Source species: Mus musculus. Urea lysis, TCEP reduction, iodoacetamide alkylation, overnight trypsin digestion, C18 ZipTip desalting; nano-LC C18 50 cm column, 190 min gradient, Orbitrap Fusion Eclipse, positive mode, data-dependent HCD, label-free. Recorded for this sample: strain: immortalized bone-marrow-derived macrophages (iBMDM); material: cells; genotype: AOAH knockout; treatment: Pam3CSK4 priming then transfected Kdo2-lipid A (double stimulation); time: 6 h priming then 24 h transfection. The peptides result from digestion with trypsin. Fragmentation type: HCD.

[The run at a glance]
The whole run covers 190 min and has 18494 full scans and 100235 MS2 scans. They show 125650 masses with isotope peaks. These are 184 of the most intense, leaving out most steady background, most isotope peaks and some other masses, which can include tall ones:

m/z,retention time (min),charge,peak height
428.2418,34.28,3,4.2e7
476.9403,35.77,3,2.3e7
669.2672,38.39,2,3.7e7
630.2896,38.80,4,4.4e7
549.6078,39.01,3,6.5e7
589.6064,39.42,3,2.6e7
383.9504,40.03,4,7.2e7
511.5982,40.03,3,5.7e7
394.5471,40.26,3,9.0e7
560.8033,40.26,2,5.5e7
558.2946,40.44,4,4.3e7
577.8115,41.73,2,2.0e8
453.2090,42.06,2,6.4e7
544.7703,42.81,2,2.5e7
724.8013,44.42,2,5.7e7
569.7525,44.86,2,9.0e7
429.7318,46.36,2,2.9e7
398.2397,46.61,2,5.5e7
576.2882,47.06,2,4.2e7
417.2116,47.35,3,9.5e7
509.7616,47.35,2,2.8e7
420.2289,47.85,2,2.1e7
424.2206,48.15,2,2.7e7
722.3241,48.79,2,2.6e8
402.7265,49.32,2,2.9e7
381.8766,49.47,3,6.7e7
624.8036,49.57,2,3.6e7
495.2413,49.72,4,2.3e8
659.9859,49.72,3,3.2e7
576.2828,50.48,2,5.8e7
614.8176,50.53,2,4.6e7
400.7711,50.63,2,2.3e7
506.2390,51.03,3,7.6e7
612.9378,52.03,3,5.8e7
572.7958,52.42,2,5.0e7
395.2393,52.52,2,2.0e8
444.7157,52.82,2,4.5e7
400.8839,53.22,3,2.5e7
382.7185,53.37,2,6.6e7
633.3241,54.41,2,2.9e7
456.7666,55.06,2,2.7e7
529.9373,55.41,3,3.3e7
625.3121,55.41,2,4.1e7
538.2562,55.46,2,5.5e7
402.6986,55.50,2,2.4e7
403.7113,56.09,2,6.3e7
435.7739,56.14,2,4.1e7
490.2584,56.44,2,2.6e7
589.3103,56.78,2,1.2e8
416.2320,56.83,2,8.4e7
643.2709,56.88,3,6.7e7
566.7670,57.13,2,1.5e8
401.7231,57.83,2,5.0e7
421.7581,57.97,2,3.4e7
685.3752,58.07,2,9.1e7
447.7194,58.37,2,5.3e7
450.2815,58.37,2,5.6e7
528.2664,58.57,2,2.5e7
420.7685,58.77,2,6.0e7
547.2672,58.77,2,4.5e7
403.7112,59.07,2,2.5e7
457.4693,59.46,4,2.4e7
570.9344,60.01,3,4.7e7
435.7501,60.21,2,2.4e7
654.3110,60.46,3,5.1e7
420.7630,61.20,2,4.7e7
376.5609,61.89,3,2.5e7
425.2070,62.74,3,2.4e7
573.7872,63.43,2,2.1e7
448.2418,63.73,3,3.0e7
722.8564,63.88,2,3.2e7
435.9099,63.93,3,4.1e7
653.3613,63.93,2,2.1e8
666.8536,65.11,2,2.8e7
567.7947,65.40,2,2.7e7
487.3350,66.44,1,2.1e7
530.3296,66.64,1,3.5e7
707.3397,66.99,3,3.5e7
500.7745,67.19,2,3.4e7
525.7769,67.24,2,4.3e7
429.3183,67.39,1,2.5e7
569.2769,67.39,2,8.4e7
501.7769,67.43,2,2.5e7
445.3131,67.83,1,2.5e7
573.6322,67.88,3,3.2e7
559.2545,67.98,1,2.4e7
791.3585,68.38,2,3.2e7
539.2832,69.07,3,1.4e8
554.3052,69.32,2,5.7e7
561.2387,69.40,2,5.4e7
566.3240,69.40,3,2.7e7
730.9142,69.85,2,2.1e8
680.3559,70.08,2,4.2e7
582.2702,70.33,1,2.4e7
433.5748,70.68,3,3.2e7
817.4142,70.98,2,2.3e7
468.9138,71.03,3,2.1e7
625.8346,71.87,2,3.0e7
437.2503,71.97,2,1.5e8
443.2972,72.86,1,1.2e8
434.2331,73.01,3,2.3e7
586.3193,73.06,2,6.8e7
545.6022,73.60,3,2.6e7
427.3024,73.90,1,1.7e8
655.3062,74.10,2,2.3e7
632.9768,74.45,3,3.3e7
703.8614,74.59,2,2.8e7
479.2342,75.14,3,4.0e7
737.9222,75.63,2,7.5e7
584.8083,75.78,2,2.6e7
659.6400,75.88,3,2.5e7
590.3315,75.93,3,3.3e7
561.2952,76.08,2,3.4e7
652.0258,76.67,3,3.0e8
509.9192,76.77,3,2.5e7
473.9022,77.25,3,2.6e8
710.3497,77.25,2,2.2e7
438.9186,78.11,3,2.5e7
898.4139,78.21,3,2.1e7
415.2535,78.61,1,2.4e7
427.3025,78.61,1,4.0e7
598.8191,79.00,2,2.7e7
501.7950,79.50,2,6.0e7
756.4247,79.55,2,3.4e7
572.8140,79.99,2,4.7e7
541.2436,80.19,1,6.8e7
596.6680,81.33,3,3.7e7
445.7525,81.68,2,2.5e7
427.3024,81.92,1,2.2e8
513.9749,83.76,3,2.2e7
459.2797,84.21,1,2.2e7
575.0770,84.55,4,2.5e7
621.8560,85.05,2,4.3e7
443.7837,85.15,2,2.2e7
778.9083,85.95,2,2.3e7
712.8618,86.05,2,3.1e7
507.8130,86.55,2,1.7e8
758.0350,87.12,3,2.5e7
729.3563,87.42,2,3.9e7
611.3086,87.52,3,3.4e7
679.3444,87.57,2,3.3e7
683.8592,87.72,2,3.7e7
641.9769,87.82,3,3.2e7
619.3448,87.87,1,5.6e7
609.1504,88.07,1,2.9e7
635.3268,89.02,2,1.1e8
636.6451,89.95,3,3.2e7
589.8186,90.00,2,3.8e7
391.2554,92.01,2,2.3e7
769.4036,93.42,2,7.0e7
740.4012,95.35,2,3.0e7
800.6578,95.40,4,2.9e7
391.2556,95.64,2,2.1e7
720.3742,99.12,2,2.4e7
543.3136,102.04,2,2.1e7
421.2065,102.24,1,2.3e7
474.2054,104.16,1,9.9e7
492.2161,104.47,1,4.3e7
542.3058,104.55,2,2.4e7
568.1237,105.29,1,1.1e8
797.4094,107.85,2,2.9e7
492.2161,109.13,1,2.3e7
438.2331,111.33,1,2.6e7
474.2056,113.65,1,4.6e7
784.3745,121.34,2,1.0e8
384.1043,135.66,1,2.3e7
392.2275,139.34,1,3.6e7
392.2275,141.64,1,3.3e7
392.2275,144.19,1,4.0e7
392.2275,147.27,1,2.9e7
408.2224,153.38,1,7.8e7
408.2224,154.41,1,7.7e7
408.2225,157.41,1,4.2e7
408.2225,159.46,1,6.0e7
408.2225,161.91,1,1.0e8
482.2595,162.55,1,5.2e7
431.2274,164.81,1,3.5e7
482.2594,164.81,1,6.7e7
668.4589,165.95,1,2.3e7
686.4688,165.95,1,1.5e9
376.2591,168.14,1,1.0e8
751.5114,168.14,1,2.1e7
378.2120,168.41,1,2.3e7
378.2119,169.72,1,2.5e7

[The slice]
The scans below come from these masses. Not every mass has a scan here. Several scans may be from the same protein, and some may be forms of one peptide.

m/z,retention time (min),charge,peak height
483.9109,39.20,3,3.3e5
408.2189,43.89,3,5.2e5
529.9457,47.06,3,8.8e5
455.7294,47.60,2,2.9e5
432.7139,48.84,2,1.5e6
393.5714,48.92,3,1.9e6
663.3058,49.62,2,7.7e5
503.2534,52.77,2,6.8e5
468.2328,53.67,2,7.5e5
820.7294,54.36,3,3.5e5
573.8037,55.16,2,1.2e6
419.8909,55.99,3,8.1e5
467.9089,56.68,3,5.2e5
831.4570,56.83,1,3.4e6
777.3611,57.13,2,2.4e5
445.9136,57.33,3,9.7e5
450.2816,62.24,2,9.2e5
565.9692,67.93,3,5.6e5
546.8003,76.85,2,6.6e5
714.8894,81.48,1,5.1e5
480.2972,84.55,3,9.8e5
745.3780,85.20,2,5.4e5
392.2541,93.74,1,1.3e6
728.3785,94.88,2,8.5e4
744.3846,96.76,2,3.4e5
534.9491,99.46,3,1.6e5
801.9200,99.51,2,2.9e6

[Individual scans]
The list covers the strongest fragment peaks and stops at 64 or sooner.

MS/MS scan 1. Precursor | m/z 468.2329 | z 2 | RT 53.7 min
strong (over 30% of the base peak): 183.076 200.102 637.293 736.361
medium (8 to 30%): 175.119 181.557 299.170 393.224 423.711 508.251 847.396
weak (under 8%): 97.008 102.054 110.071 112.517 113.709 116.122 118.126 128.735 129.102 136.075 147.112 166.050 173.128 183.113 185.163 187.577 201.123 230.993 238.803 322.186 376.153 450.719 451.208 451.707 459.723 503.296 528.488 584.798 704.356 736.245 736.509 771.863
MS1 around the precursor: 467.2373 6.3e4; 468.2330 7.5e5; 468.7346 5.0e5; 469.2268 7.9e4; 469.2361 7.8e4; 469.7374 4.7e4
Fragment annotation:
102.05	immonium E
175.12	y1
183.08	b2-17
200.10	b2
299.17	b3
322.19	y2
393.22	y3
423.71	y7-18^2
459.72	p-17^2
508.25	y4
637.29	y5
736.36	y6
847.40	y7-17
First choice: AQVEDAFR
P(correct): 99%
Not ruled out: nothing close
From: Fatty acid synthase (Fasn, P19096)

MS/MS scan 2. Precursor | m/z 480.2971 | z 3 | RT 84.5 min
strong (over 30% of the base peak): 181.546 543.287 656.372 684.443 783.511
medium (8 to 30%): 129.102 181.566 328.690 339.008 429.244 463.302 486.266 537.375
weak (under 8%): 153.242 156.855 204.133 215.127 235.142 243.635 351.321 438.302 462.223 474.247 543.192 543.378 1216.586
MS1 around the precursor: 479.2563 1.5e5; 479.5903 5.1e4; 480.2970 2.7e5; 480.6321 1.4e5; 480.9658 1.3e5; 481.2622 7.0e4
Fragment annotation:
129.10	y1-18
204.13	y2
215.13	y5^2
243.64	y6^2
328.69	y8^2
429.24	y5
438.30	b4
486.27	y6
537.38	b5
543.29	y7
656.37	y8
684.44	b6
783.51	b7
First choice: KPLVVFVLGGPGAGK
P(correct): 99%
Not ruled out: nothing close
From: UMP-CMP kinase (Cmpk1, Q9DBP5)

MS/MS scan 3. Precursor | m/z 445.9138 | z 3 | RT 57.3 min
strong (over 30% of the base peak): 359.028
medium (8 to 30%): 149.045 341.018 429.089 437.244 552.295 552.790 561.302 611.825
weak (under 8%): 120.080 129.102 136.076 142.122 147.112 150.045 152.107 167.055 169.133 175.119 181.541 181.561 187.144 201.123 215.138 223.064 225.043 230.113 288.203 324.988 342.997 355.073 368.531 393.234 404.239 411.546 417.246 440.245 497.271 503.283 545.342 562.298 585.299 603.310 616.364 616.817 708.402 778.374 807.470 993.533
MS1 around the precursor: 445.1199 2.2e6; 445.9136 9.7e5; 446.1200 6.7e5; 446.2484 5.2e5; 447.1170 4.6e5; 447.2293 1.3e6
Fragment annotation:
136.08	immonium Y
175.12	y1
187.14	a2
215.14	b2
288.20	y2
404.24	y6^2
417.25	y3
497.27	y8^2
545.34	y4
552.30	y9-18^2
552.79	y9-17^2
561.30	y9^2
603.31	y10-17^2
611.83	y10^2
708.40	y5
807.47	y6
993.53	y8
First choice: LTQGEVYKELR
P(correct): 99%
Not ruled out: nothing close
From: Fatty acid synthase (Fasn, P19096)

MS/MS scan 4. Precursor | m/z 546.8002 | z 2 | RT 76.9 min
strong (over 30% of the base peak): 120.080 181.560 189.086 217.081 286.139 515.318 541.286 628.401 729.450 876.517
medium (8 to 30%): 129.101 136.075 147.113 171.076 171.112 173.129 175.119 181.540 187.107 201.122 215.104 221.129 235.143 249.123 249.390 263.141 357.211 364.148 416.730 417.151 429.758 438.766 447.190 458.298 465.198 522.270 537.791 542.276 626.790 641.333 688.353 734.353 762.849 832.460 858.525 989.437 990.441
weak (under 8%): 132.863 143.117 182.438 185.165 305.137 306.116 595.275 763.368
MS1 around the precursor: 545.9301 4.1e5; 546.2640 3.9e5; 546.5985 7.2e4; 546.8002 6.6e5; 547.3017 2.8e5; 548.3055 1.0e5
Fragment annotation:
120.08	immonium F
129.10	y1-18
143.12	int. LG-28
147.11	y1
171.11	int. LG
189.09	a2
217.08	b2
221.13	int. FT-28
249.12	int. FT
364.15	b3
429.76	y8-18^2
438.77	y8^2
447.19	b4-18
458.30	y4
465.20	b4
515.32	y5
537.79	p-18^2
628.40	y6
729.45	y7
876.52	y8
First choice: SEFTLGPTIK
P(correct): 99%
Not ruled out: nothing close
From: UDP-N-acetylhexosamine pyrophosphorylase-like protein 1 (Uap1l1, Q3TW96)

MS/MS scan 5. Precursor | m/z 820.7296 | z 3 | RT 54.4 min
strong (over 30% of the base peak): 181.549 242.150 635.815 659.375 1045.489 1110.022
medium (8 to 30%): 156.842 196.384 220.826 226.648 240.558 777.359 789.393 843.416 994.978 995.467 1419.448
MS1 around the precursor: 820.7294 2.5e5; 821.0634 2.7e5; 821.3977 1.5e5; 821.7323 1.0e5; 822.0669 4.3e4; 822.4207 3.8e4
Fragment annotation:
242.15	b2
635.82	y12^2
659.38	y6
843.42	y16^2
994.98	y19^2
1045.49	y20^2
1110.02	y21^2
First choice: LQETSDTSLSQPQN[Deamidated]GDVPKETGK
P(correct): 85%
Not ruled out: nothing close
From: ATP-dependent RNA helicase DDX18 (Ddx18, Q8K363)

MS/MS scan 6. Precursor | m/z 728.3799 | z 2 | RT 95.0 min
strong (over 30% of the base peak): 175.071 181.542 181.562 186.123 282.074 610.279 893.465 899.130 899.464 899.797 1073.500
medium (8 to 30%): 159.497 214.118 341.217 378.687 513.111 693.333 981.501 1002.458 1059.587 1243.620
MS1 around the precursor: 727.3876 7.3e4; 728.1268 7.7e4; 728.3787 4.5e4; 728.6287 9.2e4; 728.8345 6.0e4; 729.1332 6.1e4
Fragment annotation: no assignments
First choice: unidentified

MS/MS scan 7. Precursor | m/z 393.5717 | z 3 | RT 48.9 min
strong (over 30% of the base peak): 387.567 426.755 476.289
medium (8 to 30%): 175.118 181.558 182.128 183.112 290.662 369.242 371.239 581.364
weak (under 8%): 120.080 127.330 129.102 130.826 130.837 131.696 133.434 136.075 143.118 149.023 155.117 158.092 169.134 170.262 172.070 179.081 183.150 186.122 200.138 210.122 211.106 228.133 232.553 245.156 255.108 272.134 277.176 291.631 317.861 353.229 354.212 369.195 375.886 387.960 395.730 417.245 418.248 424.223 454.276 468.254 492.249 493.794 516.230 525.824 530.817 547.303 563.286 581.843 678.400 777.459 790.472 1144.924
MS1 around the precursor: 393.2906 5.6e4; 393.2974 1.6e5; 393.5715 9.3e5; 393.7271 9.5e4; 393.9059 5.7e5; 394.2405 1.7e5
Fragment annotation:
158.09	y1-17
175.12	y1
186.12	y3^2
200.14	a2
210.12	b2-18
211.11	b2-17
228.13	b2
272.13	int. DR
290.66	b5-18^2
317.86	y8^3
353.23	y3-18
354.21	y3-17
369.24	y6^2
371.24	y3
387.57	p-18^3
395.73	b7-18^2
426.76	y7^2
468.25	int. VDRP
476.29	y8^2
493.79	b9-18^2
525.82	y9^2
First choice: QVVDRPLPVR
P(correct): 99%
Not ruled out: nothing close
From: Fatty acid synthase (Fasn, P19096)

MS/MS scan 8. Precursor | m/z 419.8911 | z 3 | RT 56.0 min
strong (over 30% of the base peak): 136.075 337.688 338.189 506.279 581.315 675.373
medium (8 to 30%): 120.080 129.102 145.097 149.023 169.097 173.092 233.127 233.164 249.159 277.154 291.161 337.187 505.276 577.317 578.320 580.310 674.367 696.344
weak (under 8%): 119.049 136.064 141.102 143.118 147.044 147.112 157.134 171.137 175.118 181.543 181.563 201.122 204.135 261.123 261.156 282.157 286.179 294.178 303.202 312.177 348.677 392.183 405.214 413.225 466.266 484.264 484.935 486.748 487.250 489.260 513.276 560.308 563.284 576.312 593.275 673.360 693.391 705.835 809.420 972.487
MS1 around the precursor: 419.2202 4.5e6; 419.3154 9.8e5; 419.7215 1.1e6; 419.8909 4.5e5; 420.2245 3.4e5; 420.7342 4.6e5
Fragment annotation:
136.08	immonium Y
145.10	a2
173.09	b2
175.12	y1
282.16	y5-18^2
286.18	b3
291.16	y5^2
312.18	y2
348.68	y6^2
392.18	int. YID
405.21	y7^2
413.23	y3
484.26	y4
486.75	y8^2
487.25	y8^2 M+1
581.32	y5
696.34	y6
809.42	y7
972.49	y8
First choice: TAIYIDPATHR
P(correct): 99%
Not ruled out: nothing close
From: Fatty acid synthase (Fasn, P19096)

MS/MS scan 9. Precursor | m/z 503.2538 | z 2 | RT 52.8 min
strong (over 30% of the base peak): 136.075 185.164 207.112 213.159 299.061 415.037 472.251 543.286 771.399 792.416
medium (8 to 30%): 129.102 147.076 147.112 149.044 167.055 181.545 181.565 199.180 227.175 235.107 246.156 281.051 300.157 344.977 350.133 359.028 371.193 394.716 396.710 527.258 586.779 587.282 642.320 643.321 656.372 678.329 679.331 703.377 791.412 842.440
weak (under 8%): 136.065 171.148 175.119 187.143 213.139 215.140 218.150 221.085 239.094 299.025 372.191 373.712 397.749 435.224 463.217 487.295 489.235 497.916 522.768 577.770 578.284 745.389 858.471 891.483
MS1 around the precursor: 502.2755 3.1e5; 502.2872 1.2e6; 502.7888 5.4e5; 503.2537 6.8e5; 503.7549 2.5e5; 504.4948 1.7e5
Fragment annotation:
136.08	immonium Y
175.12	y1
207.11	a2
235.11	b2
246.16	y2
300.16	int. ADL
350.13	b3
371.19	int. ADLA
435.22	a4
463.22	b4
472.25	y4
543.29	y5
656.37	y6
771.40	y7
842.44	y8
First choice: YADLAPEAR
P(correct): 99%
Not ruled out: nothing close
From: UDP-N-acetylhexosamine pyrophosphorylase-like protein 1 (Uap1l1, Q3TW96)

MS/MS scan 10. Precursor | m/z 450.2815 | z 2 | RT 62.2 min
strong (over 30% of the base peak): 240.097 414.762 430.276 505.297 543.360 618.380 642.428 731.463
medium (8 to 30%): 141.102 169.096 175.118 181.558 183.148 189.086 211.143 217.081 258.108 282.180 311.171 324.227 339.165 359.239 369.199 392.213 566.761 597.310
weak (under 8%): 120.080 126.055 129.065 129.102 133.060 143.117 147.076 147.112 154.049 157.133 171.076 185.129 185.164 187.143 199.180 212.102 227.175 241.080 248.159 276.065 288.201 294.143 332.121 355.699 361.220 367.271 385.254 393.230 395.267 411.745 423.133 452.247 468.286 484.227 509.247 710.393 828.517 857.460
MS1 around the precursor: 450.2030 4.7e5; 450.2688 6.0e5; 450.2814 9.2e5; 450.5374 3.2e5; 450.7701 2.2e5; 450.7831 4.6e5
Fragment annotation:
129.10	y1-18
141.10	a2
147.11	y1
169.10	b2
248.16	y2
282.18	b3
324.23	int. PLL
367.27	a4
392.21	y4
395.27	b4
414.76	y8^2
505.30	y5
618.38	y6
731.46	y7
828.52	y8
First choice: APLLIGSTK
P(correct): 99%
Not ruled out: nothing close
From: Fatty acid synthase (Fasn, P19096)

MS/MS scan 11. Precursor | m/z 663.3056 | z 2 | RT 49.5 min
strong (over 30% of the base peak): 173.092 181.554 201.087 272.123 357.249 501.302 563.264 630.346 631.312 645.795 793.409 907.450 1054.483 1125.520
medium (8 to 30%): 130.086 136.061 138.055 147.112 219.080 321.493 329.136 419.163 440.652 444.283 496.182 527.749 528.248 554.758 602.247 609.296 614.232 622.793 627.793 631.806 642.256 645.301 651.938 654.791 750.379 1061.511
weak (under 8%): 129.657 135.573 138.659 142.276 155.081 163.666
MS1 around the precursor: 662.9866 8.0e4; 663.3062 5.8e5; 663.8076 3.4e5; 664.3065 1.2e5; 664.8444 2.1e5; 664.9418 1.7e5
Fragment annotation:
130.09	y1-17
147.11	y1
173.09	a2
201.09	b2
219.08	int. AM[Oxidation]
272.12	b3
357.25	y3
419.16	b4
444.28	y4
496.18	int. AM[Oxidation]NY
501.30	y5
527.75	y9^2
528.25	y9^2 M+1
563.26	y10^2
630.35	y6
654.79	p-17^2
793.41	y7
907.45	y8
1054.48	y9
1125.52	y10
First choice: AEAM[Oxidation]NYEGSPIK
P(correct): 99%
Not ruled out: nothing close
From: Nucleophosmin (Npm1, Q61937)

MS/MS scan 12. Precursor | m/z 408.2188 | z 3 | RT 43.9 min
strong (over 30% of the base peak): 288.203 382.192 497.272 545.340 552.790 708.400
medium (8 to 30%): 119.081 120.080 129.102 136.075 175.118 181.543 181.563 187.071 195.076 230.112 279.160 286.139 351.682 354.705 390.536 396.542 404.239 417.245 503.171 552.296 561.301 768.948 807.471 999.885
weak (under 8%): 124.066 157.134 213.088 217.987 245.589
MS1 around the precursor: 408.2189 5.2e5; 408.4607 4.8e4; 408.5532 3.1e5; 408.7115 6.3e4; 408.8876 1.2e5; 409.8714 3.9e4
Relative to scan 3, this peptide measures about 113.09 Da lighter. Shared peaks include scan 3's y2, y3, y4, y5, y6, y6^2, y8^2 and y9^2.
Fragment annotation:
136.08	immonium Y
175.12	y1
187.07	int. GE
213.09	b2-17
230.11	b2
286.14	int. GEV
288.20	y2
354.71	y5^2
404.24	y6^2
417.25	y3
497.27	y8^2
545.34	y4
552.30	y9-18^2
552.79	y9-17^2
561.30	y9^2
708.40	y5
807.47	y6
First choice: TQGEVYKELR
P(correct): 99%
Not ruled out: nothing close
From: Fatty acid synthase (Fasn, P19096)

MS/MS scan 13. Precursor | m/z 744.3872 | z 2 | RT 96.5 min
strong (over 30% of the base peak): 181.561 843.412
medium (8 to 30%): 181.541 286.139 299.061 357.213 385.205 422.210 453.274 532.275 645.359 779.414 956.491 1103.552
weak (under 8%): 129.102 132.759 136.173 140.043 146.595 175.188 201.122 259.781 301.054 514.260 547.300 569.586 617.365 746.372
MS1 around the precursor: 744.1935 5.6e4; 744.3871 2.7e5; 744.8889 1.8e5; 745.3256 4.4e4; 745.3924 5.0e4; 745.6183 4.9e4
Fragment annotation:
201.12	a2
286.14	b3
357.21	a4
385.21	b4
422.21	y8^2
514.26	b5-18
532.28	b5
617.37	a6
645.36	b6
779.41	y8-64
843.41	y8
956.49	y9
First choice: DLGVFIPAPM[Oxidation]AQGR
P(correct): 90%
Not ruled out: nothing close
From: Eukaryotic translation initiation factor 4 gamma 2 (Eif4g2, Q62448)

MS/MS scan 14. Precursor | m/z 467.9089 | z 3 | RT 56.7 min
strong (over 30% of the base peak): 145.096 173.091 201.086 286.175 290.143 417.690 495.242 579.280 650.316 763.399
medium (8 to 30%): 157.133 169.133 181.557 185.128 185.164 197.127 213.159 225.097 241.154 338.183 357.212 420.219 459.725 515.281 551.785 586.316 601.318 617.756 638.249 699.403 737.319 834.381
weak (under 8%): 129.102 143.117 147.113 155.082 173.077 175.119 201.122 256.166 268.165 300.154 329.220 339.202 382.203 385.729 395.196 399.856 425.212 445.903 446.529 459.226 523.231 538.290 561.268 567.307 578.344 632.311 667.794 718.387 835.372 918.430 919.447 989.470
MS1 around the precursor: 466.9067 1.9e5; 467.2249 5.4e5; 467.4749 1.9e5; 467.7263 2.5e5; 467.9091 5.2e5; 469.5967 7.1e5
Fragment annotation:
173.09	a2
175.12	y1
201.09	b2
300.15	b3
338.18	y5^2
425.21	y3
459.73	y8^2
495.24	y9^2
538.29	y4
551.79	y10^2
601.32	y11^2
918.43	y8
989.47	y9
First choice: AEVLAGEGHLYSR
P(correct): 99%
Not ruled out: nothing close
From: Fatty acid synthase (Fasn, P19096)

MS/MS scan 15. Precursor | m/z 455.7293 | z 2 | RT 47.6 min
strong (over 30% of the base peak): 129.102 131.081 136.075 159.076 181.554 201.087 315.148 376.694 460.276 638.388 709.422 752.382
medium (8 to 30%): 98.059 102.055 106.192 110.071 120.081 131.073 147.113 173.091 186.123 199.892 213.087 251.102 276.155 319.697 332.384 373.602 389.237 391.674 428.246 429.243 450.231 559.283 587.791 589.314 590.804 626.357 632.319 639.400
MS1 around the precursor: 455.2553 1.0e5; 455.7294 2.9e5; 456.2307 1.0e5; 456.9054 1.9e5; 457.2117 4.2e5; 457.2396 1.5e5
Fragment annotation:
102.06	immonium E
129.10	y1-18
131.08	a2
136.08	immonium Y
147.11	y1
159.08	b2
276.16	y2
376.69	y6^2
389.24	y3
460.28	y4
589.31	y5
752.38	y6
First choice: SAYEALEK
P(correct): 99%
Not ruled out: nothing close
From: Mitochondrial import receptor subunit TOM34 (Tomm34, Q9CYG7)

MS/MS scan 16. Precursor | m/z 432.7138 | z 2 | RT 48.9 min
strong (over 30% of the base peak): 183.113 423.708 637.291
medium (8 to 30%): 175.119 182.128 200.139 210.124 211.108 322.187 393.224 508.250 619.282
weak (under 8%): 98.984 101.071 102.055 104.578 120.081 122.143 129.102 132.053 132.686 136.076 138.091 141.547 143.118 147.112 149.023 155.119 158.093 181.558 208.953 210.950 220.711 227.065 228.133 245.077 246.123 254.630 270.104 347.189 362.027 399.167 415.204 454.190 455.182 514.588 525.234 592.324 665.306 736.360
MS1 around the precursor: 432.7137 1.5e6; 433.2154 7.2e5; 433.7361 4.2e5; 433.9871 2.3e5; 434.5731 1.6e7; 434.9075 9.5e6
Relative to scan 1, the neutral mass is about 71.04 Da lighter. Recurring here: scan 1's y1, y2, y3, y4, y5 and y6. Moved by the same mass: scan 1's b3 to 228.13 (b2 here).
Fragment annotation:
101.07	a1
102.06	immonium E
120.08	immonium F
158.09	y1-17
175.12	y1
200.14	a2
210.12	b2-18
211.11	b2-17
227.07	int. ED-18
228.13	b2
245.08	int. ED
254.63	y4^2
322.19	y2
393.22	y3
423.71	p-18^2
454.19	b4-18
508.25	y4
525.23	b5-18
619.28	y5-18
637.29	y5
736.36	y6
First choice: QVEDAFR
P(correct): 99%
Not ruled out: nothing close
From: Fatty acid synthase (Fasn, P19096)

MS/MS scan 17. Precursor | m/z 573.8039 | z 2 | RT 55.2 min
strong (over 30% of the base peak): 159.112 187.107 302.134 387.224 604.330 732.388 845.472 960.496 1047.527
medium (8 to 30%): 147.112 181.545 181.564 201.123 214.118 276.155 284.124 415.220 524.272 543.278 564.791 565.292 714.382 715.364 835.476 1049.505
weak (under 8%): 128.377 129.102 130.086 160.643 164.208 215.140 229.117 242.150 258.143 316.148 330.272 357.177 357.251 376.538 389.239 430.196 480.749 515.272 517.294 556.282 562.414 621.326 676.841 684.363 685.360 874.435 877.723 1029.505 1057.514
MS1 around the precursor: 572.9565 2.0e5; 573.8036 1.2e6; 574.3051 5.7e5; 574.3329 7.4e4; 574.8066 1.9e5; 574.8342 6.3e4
Fragment annotation:
129.10	y1-18
130.09	y1-17
147.11	y1
159.11	a2
187.11	b2
201.12	int. DI-28
229.12	int. DI
242.15	int. IQ
258.14	y2-18
276.16	y2
284.12	b3-18
302.13	b3
316.15	int. SDI
357.18	int. DIQ
387.22	a4
389.24	y3
415.22	b4
480.75	y8^2
515.27	y9-18^2
517.29	y4
524.27	y9^2
543.28	b5
564.79	p-18^2
565.29	p-17^2
604.33	y5
714.38	y6-18
715.36	y6-17
732.39	y6
845.47	y7
960.50	y8
1029.51	y9-18
1047.53	y9
First choice: VSDIQSQLEK
P(correct): 99%
Not ruled out: nothing close
From: ATP-dependent RNA helicase DDX18 (Ddx18, Q8K363)

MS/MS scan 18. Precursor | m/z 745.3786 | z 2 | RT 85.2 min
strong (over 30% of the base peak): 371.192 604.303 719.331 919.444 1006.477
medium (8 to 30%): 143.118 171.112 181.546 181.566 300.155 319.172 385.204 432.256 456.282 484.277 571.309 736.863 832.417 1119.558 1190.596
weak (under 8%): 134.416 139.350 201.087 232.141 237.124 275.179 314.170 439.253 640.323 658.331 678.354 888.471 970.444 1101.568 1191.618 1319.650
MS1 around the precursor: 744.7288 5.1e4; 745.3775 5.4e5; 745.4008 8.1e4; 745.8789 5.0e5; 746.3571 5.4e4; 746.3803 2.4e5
Fragment annotation:
143.12	a2
171.11	b2
201.09	int. EA
232.14	y2
300.16	b3
314.17	int. EAL
319.17	y3
371.19	b4
432.26	y4
456.28	a5
484.28	b5
571.31	b6
604.30	y6
640.32	b7-18
658.33	b7
719.33	y7
736.86	p-17^2
832.42	y8
919.44	y9
1006.48	y10
1101.57	y11-18
1119.56	y11
1190.60	y12
1319.65	y13
First choice: AVEALSSLDGDLSGR
P(correct): 99%
Not ruled out: nothing close
From: Creatine kinase B-type (Ckb, Q04447)

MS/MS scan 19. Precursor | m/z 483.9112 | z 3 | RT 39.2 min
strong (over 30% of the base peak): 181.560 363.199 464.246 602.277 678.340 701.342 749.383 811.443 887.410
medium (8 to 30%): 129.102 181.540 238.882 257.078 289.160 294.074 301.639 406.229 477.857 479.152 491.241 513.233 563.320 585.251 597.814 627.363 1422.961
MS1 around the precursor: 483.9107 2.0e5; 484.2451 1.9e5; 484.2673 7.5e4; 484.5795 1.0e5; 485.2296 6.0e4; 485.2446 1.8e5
Fragment annotation:
301.64	b5^2
363.20	y3
464.25	y4
563.32	y5
585.25	b5-17
602.28	b5
678.34	y6
701.34	b6
749.38	y7
887.41	b8
First choice: KEDTQVADVTTSR
P(correct): 99%
Not ruled out: nothing close
From: Fatty acid synthase (Fasn, P19096)

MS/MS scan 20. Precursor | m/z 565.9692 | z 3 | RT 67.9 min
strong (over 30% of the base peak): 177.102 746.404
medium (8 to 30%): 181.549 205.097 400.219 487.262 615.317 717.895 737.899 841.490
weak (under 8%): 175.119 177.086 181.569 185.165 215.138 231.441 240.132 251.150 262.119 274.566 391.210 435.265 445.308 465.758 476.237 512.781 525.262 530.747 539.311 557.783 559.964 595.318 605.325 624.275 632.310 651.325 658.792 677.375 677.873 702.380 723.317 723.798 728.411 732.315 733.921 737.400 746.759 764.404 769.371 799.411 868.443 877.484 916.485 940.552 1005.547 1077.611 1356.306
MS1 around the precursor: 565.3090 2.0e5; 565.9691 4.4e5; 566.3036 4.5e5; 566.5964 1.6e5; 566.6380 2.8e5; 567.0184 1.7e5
Fragment annotation:
175.12	y1
177.10	a2
205.10	b2
262.12	b3
476.24	b10-17^2
487.26	y4
539.31	y9^2
559.96	p-18^3
605.33	b12^2
615.32	y5
717.90	y13^2
728.41	y6
737.40	y14-18^2
737.90	y14-17^2
746.40	y14^2
841.49	y7
940.55	y8
1077.61	y9
First choice: GFGGSNVHVILQPNTR
P(correct): 99%
Not ruled out: nothing close
From: Fatty acid synthase (Fasn, P19096)

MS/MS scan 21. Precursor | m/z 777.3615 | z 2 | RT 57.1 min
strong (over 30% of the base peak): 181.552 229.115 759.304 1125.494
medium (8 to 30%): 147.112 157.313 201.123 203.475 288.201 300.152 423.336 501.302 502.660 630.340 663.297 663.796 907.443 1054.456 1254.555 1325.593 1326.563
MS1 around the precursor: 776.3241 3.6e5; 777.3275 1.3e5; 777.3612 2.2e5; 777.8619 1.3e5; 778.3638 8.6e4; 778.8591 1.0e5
Against scan 11, this peptide measures about 228.11 Da heavier. Shared peaks include scan 11's y1, y5, y6 and y8.
Fragment annotation:
147.11	y1
201.12	a2
229.12	b2
300.15	b3
501.30	y5
630.34	y6
663.30	y12^2
663.80	y12^2 M+1
907.44	y8
1254.56	y11
1325.59	y12
First choice: VEAEAM[Oxidation]NYEGSPIK
P(correct): 90%
Not ruled out: nothing close
From: Nucleophosmin (Npm1, Q61937)

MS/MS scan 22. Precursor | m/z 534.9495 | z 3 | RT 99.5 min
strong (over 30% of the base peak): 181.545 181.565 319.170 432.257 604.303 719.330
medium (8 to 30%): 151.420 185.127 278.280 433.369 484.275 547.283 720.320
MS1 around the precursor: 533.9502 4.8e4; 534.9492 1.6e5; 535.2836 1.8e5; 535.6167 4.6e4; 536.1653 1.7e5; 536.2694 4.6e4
Relative to scan 18, the neutral mass is about 113.08 Da heavier. The peaks in common include that scan's y3, y4, y6 and y7. Shifted by that mass: that scan's b4 to 484.28 (b5 here).
Fragment annotation:
185.13	b2
319.17	y3
432.26	y4
484.28	b5
547.28	y5
604.30	y6
719.33	y7
First choice: LAVEALSSLDGDLSGR
P(correct): 90%
Not ruled out: nothing close
From: Creatine kinase B-type (Ckb, Q04447)

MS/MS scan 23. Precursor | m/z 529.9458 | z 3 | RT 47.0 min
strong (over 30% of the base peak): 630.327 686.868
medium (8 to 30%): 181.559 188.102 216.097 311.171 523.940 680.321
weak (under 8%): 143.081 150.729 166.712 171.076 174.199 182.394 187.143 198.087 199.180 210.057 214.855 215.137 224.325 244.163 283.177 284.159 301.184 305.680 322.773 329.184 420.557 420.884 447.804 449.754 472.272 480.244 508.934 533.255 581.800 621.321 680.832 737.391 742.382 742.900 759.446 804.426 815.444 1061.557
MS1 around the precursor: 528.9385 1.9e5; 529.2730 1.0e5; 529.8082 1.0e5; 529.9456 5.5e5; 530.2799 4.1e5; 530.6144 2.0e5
Fragment annotation:
187.14	int. TL-28
188.10	a2
198.09	b2-18
215.14	int. TL
216.10	b2
301.18	a3
311.17	b3-18
329.18	b3
523.94	p-18^3
533.26	y4
581.80	y9^2
621.32	y10-18^2
630.33	y10^2
686.87	y11^2
737.39	y12^2
First choice: NTLPTK[Carbamidomethyl]ETIEQEK
P(correct): 45%
Not ruled out: NTLPTKE[Carbamidomethyl]TIEQEK, probability 25%
From: Thymosin beta-10 (Tmsb10, Q6ZWY8), if the peptide is right

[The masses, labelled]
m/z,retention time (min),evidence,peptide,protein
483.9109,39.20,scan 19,KEDTQVADVTTSR,Fasn
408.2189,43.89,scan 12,TQGEVYKELR,Fasn
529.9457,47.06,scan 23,NTLPTK[Carbamidomethyl]ETIEQEK (only a guess),"Tmsb10, if the peptide is right"
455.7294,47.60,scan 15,SAYEALEK,Tomm34
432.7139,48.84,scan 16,QVEDAFR,Fasn
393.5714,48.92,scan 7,QVVDRPLPVR,Fasn
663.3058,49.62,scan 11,AEAM[Oxidation]NYEGSPIK,Npm1
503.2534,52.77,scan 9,YADLAPEAR,Uap1l1
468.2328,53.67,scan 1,AQVEDAFR,Fasn
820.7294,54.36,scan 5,LQETSDTSLSQPQN[Deamidated]GDVPKETGK,Ddx18
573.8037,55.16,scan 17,VSDIQSQLEK,Ddx18
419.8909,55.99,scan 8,TAIYIDPATHR,Fasn
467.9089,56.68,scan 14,AEVLAGEGHLYSR,Fasn
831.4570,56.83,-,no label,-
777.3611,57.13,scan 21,VEAEAM[Oxidation]NYEGSPIK,Npm1
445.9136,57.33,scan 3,LTQGEVYKELR,Fasn
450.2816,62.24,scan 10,APLLIGSTK,Fasn
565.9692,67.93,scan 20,GFGGSNVHVILQPNTR,Fasn
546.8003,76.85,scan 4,SEFTLGPTIK,Uap1l1
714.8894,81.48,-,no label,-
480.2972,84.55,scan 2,KPLVVFVLGGPGAGK,Cmpk1
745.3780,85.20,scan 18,AVEALSSLDGDLSGR,Ckb
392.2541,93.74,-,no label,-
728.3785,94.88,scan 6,no label,-
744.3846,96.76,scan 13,DLGVFIPAPM[Oxidation]AQGR,Eif4g2
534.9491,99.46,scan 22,LAVEALSSLDGDLSGR,Ckb
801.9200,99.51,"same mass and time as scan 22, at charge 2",LAVEALSSLDGDLSGR,Ckb

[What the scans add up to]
- Scans 1, 3, 7, 8, 10, 12, 14, 16, 19 and 20: 10 peptides of Fatty acid synthase (Fasn, P19096). These scans cover residues 318-326, 375-384, 394-409, 986-996, 1054-1064, 1071-1083, 1238-1250 and 1827-1834 of its 2504 residues.
- Scans 4 and 9: 2 peptides of UDP-N-acetylhexosamine pyrophosphorylase-like protein 1 (Uap1l1, Q3TW96). These scans cover residues 23-31 and 170-179 of its 507 residues.
- Scans 5 and 17: 2 peptides of ATP-dependent RNA helicase DDX18 (Ddx18, Q8K363). These scans cover residues 27-49 and 548-557 of its 660 residues.
- Scans 11 and 21: 2 peptides of Nucleophosmin (Npm1, Q61937). These scans cover residues 60-73 of its 292 residues.
- Scans 18 and 22: 2 peptides of Creatine kinase B-type (Ckb, Q04447). These scans cover residues 157-172 of its 381 residues.